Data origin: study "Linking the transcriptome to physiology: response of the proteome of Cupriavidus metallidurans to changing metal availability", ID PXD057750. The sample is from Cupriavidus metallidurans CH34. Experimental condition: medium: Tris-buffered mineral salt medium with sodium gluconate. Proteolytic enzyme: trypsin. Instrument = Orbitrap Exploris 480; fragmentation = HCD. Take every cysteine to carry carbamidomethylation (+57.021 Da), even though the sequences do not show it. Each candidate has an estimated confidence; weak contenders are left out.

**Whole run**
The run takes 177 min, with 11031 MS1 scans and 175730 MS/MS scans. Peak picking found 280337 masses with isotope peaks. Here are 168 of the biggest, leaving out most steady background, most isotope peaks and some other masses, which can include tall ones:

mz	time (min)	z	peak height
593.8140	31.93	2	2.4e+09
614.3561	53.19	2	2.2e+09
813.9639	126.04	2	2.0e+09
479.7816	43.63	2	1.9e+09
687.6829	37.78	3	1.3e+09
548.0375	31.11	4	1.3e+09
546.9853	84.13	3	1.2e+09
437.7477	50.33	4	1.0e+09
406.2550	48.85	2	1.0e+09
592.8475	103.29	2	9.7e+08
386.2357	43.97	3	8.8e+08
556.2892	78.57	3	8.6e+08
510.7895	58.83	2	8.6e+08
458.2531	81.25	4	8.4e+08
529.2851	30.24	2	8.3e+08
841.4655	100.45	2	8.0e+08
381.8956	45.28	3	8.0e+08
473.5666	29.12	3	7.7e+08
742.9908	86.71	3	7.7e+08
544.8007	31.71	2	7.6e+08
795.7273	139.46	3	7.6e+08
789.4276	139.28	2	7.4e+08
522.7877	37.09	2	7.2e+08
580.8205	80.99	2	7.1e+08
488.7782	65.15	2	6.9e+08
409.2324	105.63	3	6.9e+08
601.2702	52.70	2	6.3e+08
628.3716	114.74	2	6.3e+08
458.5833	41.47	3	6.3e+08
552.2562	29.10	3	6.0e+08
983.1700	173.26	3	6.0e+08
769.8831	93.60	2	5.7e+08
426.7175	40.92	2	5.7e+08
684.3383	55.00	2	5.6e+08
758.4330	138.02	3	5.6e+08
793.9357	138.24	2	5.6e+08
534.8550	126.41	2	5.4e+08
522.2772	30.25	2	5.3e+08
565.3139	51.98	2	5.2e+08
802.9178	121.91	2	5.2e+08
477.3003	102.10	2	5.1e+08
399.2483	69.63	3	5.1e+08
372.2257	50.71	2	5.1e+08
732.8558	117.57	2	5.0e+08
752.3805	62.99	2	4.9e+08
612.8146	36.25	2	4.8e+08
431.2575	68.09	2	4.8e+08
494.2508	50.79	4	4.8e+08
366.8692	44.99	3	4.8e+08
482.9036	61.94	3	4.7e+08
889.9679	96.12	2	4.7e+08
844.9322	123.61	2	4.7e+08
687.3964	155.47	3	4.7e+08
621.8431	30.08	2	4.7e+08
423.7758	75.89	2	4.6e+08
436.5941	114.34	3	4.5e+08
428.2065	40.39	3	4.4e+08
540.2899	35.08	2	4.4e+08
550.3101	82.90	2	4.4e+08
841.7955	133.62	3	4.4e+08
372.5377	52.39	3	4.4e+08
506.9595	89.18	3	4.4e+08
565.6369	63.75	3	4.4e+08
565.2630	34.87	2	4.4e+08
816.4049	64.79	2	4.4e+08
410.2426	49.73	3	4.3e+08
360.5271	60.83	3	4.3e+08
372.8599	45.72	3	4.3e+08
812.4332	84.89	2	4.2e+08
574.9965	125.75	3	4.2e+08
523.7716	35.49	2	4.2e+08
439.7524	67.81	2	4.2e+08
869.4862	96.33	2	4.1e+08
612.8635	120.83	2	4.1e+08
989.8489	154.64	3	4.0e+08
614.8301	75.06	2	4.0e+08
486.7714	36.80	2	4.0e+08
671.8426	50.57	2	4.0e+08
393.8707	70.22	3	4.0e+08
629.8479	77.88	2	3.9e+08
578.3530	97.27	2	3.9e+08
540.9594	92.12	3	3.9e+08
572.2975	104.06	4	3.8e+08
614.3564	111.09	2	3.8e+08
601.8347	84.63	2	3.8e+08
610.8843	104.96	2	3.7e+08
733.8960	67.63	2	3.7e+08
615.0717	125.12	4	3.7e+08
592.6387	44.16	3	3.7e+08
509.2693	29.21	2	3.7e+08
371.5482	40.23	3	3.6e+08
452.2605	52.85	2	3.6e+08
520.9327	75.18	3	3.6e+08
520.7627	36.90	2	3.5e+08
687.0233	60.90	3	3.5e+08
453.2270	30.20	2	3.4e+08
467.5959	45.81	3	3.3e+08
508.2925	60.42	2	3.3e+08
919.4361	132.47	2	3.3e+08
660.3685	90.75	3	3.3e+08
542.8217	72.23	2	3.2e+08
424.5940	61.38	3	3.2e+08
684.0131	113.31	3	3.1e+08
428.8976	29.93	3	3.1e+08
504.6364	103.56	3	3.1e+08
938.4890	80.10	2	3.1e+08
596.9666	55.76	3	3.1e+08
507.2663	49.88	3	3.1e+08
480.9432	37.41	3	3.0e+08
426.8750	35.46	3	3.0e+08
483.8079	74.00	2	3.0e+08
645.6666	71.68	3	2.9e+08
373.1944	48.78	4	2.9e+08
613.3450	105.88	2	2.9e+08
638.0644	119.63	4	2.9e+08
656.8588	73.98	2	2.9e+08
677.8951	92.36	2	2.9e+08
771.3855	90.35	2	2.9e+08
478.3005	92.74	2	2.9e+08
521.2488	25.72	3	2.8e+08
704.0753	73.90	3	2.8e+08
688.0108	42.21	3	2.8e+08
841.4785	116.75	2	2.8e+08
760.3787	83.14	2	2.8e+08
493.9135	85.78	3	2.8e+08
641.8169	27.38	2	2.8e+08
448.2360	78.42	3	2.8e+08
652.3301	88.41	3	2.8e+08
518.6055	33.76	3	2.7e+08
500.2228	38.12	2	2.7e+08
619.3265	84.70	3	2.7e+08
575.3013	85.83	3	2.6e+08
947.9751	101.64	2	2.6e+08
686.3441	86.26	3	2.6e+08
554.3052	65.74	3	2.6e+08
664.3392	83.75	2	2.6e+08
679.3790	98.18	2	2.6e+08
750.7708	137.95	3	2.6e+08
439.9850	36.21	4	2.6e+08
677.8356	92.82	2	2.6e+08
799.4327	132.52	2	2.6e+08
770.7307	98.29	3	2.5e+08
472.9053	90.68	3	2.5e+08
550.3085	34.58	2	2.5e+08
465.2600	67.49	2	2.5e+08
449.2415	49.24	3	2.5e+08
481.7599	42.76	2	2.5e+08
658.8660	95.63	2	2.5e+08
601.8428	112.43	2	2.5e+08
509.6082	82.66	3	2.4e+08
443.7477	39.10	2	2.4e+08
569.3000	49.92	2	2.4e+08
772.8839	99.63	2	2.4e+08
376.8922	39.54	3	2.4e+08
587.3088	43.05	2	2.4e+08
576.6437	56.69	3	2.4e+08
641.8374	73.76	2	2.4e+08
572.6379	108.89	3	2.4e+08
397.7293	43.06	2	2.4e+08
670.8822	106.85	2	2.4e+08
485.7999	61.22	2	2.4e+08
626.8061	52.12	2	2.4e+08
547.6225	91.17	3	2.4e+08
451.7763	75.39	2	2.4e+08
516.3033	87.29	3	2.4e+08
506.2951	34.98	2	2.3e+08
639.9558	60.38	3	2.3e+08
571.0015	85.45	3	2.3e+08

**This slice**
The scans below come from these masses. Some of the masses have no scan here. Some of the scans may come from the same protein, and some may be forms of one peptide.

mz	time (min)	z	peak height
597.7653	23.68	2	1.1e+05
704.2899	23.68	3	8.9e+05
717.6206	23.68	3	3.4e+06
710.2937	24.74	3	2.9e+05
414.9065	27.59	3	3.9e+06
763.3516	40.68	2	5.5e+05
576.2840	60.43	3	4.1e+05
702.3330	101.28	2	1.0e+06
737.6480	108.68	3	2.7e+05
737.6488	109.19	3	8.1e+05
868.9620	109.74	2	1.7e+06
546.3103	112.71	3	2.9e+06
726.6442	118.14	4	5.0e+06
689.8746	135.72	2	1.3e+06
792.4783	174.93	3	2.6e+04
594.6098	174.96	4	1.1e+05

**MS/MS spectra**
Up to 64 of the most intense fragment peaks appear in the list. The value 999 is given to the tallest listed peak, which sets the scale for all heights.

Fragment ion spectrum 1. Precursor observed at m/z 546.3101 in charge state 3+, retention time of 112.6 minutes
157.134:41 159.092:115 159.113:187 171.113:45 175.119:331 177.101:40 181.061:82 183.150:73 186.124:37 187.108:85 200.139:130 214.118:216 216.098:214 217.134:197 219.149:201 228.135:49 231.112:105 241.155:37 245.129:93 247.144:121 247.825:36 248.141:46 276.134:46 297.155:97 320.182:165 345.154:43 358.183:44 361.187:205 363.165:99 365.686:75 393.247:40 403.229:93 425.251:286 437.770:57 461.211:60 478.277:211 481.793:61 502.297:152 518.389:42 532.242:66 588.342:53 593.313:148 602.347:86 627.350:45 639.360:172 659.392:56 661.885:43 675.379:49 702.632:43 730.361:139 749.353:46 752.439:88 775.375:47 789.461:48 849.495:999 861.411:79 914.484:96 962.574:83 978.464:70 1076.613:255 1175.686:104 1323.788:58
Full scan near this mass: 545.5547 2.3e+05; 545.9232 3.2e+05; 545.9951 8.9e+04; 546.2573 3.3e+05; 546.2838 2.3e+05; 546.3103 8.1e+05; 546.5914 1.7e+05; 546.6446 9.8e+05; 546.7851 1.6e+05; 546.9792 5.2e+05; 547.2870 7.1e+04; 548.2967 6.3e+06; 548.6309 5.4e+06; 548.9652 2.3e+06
Ion assignments:
175.119	y1
403.229	y3
502.297	y4
639.360	y5
320.182	y5++
752.439	y6
849.495	y7
425.251	y7++
962.574	y8
481.793	y8++
1076.613	y9
1175.686	y10
588.342	y10++
661.885	y11++
187.108	b2
297.155	b3-H2O
159.113	a2
186.124	internal VN-CO
200.139	internal NL-CO
214.118	internal VN
216.098	internal SQ
219.149	internal FV-CO
228.135	internal NL
247.144	internal FV
248.141	internal QF-CO
276.134	internal QF
345.154	internal SQF-H2O
361.187	internal FVN
363.165	internal SQF
675.379	internal PLHVLD
Proposed peptide: VSQFVNLPLHVLDR - 99%

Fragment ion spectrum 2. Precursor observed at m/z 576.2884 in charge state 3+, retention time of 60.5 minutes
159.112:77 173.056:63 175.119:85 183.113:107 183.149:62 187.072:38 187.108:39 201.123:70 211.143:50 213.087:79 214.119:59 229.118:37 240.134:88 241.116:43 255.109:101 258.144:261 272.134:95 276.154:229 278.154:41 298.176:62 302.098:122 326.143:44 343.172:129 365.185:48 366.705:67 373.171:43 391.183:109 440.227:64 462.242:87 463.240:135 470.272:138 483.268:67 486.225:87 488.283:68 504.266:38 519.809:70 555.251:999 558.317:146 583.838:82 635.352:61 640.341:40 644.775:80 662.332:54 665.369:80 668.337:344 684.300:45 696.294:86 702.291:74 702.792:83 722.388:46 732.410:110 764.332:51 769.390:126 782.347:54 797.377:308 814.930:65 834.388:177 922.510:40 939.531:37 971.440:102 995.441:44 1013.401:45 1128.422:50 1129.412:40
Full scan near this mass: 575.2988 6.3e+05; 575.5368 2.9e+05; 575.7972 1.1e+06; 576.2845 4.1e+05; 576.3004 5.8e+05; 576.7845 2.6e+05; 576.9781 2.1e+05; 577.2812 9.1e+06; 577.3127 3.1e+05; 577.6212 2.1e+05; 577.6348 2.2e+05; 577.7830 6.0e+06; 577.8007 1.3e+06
Ion assignments:
175.119	y1
488.283	y4
635.352	y5
732.410	y6
366.705	y6++
782.347	b9
470.272	y4-H2O
764.332	b9-H2O
Proposed peptide: SAGSHPSGTVNPFAIER - 85%

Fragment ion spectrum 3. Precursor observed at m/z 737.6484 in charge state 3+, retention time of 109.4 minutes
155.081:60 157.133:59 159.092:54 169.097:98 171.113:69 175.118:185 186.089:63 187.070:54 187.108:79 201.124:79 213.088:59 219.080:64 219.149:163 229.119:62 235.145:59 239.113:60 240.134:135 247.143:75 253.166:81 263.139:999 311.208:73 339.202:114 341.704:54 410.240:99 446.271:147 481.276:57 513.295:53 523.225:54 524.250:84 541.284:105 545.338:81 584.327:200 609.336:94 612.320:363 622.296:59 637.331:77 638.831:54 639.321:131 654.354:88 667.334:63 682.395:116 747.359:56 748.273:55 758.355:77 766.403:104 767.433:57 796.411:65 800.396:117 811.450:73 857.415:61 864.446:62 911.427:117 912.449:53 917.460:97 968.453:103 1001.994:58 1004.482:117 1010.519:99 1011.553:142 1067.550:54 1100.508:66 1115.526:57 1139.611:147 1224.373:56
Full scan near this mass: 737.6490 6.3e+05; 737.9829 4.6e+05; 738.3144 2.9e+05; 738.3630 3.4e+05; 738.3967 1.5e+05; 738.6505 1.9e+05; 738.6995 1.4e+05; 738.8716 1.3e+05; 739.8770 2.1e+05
Ion assignments:
263.139	y2
541.284	b4
612.320	b5
796.411	b7
911.427	b8
968.453	b9
1115.526	b10
584.327	a5
Proposed peptide: RQQQAPSN(deam)GFEDMDDDIPF - 90%

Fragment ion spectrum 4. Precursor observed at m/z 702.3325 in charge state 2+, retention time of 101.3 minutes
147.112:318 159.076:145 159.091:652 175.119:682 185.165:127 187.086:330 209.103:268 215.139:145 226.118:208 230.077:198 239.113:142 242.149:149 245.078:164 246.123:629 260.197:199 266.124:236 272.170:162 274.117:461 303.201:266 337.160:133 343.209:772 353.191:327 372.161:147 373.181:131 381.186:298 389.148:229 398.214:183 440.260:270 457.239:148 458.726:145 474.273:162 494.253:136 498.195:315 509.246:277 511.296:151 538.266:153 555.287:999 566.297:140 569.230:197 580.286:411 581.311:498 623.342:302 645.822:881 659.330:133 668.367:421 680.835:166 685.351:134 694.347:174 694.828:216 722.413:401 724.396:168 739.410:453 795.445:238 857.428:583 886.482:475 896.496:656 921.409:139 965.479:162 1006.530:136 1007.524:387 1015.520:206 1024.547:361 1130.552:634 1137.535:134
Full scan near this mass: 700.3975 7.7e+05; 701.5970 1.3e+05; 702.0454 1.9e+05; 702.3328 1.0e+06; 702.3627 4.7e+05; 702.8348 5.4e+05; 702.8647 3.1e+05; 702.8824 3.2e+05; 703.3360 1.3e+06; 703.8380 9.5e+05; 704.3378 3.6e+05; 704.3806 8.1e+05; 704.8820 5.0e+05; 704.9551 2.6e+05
Ion assignments:
175.119	y1
272.170	y2
343.209	y3
555.287	y5
668.367	y6
739.410	y7
886.482	y8
1015.520	y9
1130.552	y10
274.117	b2
389.148	b3
538.266	y5-NH3
246.123	a2
159.091	immonium W
Proposed peptide: SWDEFALPDAPR - 99%

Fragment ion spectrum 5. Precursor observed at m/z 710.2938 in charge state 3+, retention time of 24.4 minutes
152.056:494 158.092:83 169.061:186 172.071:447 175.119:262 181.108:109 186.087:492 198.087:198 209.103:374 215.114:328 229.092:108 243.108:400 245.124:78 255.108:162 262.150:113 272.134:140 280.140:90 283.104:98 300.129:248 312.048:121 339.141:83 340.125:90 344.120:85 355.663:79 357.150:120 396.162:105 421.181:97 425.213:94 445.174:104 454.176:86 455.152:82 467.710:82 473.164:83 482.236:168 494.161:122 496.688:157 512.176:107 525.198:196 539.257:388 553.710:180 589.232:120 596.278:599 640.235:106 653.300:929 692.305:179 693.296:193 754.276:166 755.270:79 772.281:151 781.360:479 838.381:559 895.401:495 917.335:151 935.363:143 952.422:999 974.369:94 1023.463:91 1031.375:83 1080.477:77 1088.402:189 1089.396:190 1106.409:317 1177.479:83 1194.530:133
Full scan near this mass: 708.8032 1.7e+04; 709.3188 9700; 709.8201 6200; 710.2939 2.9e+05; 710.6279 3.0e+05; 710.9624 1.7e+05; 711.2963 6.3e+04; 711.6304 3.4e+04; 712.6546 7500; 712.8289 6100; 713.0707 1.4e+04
Ion assignments:
175.119	y1
262.150	y2
425.213	y3
482.236	y4
539.257	y5
596.278	y6
653.300	y7
355.663	y8++
781.360	y9
838.381	y10
895.401	y11
952.422	y12
1023.463	y13
1080.477	y14
1194.530	y16
186.087	b2
243.108	b3
300.129	b4
357.150	b5
772.281	b10
1106.409	b14
245.124	y2-NH3
692.305	y8-H2O
693.296	y8-NH3
467.710	y12-H2O++
169.061	b2-NH3
283.104	b4-NH3
339.141	b5-H2O
340.125	b5-NH3
396.162	b6-H2O
512.176	b7-NH3
640.235	b8-H2O
754.276	b10-H2O
917.335	b11-H2O
974.369	b12-H2O
1031.375	b13-H2O
1088.402	b14-H2O
1089.396	b14-NH3
158.092	a2
215.114	a3
272.134	a4
172.071	internal GGG
229.092	internal GGGG
Proposed peptide: GQGGGGDEGGYGGGAGGGAGGGGGYSR - 99%

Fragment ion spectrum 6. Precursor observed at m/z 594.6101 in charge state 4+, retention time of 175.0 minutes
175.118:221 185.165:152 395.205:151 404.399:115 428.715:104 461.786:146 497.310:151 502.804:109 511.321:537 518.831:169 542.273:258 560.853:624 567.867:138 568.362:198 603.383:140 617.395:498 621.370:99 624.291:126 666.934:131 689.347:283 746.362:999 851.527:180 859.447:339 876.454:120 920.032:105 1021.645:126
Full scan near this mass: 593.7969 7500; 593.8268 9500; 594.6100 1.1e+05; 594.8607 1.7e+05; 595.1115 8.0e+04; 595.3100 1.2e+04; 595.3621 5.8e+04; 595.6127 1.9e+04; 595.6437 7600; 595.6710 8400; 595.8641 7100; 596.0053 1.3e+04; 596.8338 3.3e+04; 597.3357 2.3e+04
Ion assignments:
175.118	y1
395.205	y3
542.273	y4
689.347	y5
746.362	y6
859.447	y7
851.527	b7
461.786	b8++
1021.645	b9
511.321	b9++
560.853	b10++
617.395	b11++
666.934	b12++
502.804	b9-NH3++
Proposed peptide: KRWPIAVAVVIVALLGFFGYR - 99%

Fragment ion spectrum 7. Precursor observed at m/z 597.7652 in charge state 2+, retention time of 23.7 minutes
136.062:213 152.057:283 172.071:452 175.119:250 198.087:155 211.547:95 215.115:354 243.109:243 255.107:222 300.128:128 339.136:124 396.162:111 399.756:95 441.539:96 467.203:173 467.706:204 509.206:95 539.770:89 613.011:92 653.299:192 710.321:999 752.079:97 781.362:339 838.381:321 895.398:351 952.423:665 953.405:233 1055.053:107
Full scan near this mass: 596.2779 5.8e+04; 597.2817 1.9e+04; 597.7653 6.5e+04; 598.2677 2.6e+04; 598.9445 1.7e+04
Relative to scan 5, this peptide measures about 934.34 Da lighter. The peaks in common include that scan's y1, y7, y9, y10, y11 and y12. Moved by the same mass: that scan's b14 to 172.071 (b3 here).
Ion assignments:
175.119	y1
653.299	y7
710.321	y8
781.362	y9
838.381	y10
895.398	y11
952.423	y12
172.071	b3
243.109	b4
300.128	b5
467.706	y12-H2O++
339.136	b6-H2O
396.162	b7-H2O
467.203	b8-H2O
215.115	a4
Proposed peptide: GGGAGGGAGGGGGYSR - 99%

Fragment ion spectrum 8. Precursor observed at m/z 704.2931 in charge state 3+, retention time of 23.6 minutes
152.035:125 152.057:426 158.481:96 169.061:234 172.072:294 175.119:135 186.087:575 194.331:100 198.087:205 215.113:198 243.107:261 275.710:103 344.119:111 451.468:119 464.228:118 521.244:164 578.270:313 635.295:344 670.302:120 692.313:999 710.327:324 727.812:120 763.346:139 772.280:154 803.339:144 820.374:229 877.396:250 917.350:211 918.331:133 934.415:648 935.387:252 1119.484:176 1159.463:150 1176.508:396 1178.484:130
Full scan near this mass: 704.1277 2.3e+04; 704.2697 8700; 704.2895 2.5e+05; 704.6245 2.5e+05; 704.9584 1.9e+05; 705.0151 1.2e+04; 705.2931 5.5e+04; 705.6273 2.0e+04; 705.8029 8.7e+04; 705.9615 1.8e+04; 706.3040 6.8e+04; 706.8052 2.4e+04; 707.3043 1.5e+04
Relative to scan 5, this peptide measures about 18.00 Da lighter. The peaks in common include that scan's b2, b3, b10 and y1. Shifted by that mass: scan 5's y4 to 464.228, y5 to 521.244, y6 to 578.270, y7 to 635.295, y9 to 763.346.
Ion assignments:
175.119	y1
464.228	y4
521.244	y5
578.270	y6
635.295	y7
692.313	y8
763.346	y9
820.374	y10
877.396	y11
934.415	y12
1119.484	y15
1176.508	y16
670.302	y17++
186.087	b2
243.107	b3
772.280	b10
803.339	y10-NH3
169.061	b2-NH3
917.350	b11-H2O
918.331	b11-NH3
1159.463	b15-H2O
215.113	a3
172.072	internal GGG
Proposed peptide: GQGGGGDEGGYGGGAGGGAGGGGGYS(-h2o)R - 85%

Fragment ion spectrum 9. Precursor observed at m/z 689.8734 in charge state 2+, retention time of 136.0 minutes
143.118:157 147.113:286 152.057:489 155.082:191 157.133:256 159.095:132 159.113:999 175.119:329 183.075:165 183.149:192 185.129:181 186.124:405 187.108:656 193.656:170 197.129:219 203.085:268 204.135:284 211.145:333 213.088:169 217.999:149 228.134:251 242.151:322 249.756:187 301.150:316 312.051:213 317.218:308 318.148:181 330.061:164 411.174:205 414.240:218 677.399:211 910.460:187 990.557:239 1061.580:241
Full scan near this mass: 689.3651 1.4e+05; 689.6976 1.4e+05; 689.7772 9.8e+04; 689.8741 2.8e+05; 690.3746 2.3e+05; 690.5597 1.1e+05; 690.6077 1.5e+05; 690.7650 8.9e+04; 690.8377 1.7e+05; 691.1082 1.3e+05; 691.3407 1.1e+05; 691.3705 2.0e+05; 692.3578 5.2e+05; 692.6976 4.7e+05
Ion assignments:
147.113	y1
204.135	y2
317.218	y3
677.399	y6
990.557	y9
1061.580	y10
187.108	b2
318.148	b3
186.124	y2-H2O
159.113	a2
Proposed peptide: SVMAEALFNVLGK - 99%

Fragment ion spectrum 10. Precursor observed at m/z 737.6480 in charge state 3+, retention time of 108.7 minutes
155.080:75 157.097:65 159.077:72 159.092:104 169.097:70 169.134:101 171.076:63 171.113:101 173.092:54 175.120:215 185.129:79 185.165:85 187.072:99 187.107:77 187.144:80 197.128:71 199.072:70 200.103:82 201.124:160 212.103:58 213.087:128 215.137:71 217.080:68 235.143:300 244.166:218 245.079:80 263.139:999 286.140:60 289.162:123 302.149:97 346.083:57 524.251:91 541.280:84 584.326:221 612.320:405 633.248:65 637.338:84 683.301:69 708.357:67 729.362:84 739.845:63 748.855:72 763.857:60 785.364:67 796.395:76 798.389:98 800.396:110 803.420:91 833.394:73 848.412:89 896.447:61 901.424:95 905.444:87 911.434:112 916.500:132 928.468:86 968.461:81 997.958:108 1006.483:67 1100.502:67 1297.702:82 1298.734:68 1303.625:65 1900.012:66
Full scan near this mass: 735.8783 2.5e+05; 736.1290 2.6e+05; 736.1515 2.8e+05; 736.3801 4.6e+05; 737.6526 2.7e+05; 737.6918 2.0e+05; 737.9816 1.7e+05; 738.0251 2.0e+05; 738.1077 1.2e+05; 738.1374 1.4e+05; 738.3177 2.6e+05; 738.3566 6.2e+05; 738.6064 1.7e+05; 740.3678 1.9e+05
The same precursor as scan 3. Recurring here: that scan's b4, b5, b7, b8, b9 and y2.
Ion assignments:
263.139	y2
541.280	b4
612.320	b5
796.395	b7
911.434	b8
968.461	b9
524.251	b4-NH3
584.326	a5
633.248	internal PSN(deam)GFE
Proposed peptide: RQQQAPSN(deam)GFEDMDDDIPF - 75%

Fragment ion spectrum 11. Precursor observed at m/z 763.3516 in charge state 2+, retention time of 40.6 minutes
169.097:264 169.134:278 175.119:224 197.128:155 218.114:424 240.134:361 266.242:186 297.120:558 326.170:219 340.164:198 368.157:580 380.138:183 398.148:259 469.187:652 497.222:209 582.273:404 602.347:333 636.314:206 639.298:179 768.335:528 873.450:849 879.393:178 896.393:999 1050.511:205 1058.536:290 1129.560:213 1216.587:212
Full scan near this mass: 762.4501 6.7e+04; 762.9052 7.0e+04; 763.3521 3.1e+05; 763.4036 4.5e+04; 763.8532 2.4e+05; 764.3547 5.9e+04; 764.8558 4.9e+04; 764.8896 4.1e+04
Ion assignments:
218.114	y2
398.148	b3
469.187	b4
582.273	b5
639.298	b6
768.335	b7
896.393	b8
497.222	b9++
380.138	b3-H2O
169.134	internal PV-CO
197.128	internal PV
326.170	internal PVE
Proposed peptide: EMHAIGEQPVESAQ - 99%

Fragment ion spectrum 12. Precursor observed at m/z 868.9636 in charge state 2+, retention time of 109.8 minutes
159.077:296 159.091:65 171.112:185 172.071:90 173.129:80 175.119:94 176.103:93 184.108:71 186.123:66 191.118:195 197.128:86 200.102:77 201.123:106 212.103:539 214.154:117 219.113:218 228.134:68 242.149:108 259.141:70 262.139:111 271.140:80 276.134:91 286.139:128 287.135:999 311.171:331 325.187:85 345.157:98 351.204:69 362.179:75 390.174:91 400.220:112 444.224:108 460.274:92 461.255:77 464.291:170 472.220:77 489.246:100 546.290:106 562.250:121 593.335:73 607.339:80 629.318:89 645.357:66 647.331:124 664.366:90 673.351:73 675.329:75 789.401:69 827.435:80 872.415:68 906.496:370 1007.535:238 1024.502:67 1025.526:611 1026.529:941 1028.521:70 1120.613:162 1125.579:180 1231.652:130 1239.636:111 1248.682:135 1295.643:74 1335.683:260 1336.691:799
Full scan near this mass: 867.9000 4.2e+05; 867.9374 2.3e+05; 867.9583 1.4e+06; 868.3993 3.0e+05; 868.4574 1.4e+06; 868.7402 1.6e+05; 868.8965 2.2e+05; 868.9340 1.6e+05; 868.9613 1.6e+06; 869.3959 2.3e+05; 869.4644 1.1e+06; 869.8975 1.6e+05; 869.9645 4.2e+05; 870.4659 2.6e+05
Ion assignments:
262.139	y2
460.274	y4
607.339	y5
906.496	y8
1007.535	y9
1120.613	y10
1248.682	y11
219.113	b2
276.134	b3
390.174	b4
489.246	b5
1231.652	y11-NH3
472.220	b5-NH3
191.118	a2
362.179	a4
Proposed peptide: AFGNVQLTPTTFVVDK - 99%

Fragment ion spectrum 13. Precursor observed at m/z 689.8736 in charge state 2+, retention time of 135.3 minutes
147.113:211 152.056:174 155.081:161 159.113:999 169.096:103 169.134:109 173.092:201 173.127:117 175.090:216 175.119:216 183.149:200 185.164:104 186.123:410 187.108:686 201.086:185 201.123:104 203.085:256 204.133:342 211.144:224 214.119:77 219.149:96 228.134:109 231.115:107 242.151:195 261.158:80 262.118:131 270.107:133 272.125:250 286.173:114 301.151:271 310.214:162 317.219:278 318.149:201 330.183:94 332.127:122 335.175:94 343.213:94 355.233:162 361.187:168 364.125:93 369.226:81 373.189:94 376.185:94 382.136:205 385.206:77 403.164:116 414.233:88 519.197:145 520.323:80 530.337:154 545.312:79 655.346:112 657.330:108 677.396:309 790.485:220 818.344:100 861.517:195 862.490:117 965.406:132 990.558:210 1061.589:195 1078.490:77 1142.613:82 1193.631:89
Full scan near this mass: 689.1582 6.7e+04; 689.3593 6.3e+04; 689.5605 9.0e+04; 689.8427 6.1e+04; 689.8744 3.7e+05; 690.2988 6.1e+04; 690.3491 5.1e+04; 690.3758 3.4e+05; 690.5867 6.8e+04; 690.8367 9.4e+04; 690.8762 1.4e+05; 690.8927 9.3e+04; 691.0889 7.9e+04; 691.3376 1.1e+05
Same precursor as scan 9. Recurring here: scan 9's b2, b3, y1, y2, y3, y6, y9 and y10.
Ion assignments:
147.113	y1
204.133	y2
317.219	y3
530.337	y5
677.396	y6
790.485	y7
861.517	y8
990.558	y9
1061.589	y10
187.108	b2
318.149	b3
186.123	y2-H2O
169.096	b2-H2O
159.113	a2
272.125	internal AEA
332.127	internal MAE
361.187	internal FNV
385.206	internal AEAL
403.164	internal MAEA
Proposed peptide: SVMAEALFNVLGK - 99%

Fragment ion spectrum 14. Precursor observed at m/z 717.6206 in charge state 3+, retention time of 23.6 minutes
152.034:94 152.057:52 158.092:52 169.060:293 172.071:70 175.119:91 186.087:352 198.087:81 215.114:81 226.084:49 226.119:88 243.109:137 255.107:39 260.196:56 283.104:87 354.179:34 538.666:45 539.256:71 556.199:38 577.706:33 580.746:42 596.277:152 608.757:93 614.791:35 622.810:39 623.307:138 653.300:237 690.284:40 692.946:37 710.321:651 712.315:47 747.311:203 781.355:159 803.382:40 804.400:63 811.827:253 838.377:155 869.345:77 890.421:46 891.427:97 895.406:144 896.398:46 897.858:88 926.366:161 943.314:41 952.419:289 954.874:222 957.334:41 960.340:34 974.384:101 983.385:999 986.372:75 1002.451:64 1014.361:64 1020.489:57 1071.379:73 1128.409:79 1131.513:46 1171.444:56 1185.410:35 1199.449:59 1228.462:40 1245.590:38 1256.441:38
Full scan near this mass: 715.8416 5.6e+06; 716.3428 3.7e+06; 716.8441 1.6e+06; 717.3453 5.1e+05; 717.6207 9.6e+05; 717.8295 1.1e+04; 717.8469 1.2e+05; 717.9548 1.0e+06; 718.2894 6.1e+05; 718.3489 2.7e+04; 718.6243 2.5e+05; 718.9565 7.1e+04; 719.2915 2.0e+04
Ion assignments: no ion series assigned
Proposed peptide: none found

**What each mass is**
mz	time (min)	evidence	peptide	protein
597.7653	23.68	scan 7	GGGAGGGAGGGGGYSR	ssb1
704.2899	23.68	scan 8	GQGGGGDEGGYGGGAGGGAGGGGGYS(-h2o)R	ssb1
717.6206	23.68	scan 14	unknown	-
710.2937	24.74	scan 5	GQGGGGDEGGYGGGAGGGAGGGGGYSR	ssb1
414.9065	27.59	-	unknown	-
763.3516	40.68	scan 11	EMHAIGEQPVESAQ	arsC2
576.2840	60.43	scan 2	SAGSHPSGTVNPFAIER	arsC2
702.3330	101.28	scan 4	SWDEFALPDAPR	arsC2
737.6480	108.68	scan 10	RQQQAPSN(deam)GFEDMDDDIPF (uncertain)	ssb1, if the peptide is right
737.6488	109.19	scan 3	RQQQAPSN(deam)GFEDMDDDIPF	ssb1
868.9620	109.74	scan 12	AFGNVQLTPTTFVVDK	Thiol-disulfide isomerase-like and thioredoxin-like protein (Q1LRV7)
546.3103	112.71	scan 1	VSQFVNLPLHVLDR	arsC2
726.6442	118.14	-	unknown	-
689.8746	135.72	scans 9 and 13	SVMAEALFNVLGK	arsC2
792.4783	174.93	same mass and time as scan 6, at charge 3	KRWPIAVAVVIVALLGFFGYR	Thiol-disulfide isomerase-like and thioredoxin-like protein (Q1LRV7)
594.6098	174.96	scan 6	KRWPIAVAVVIVALLGFFGYR	Thiol-disulfide isomerase-like and thioredoxin-like protein (Q1LRV7)

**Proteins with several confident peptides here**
- Scans 1, 2, 4, 9, 11 and 13: 5 peptides of Arsenate reductase (Thioredoxin family) (arsC2, Q1LRK9). These scans cover residues 19-31, 38-54, 69-80, 138-151 and 157-170 of its 170 residues.
- Scans 3, 5, 7 and 8: 3 peptides of Single-stranded DNA-binding protein (ssb1, Q1LRM5). These scans cover residues 112-138 and 163-181 of its 181 residues. Scan 10 may belong here too.
- Scans 6 and 12: 2 peptides of Thiol-disulfide isomerase-like and thioredoxin-like protein (Rmet_0233, Q1LRV7). These scans cover residues 14-34 and 135-150 of its 179 residues.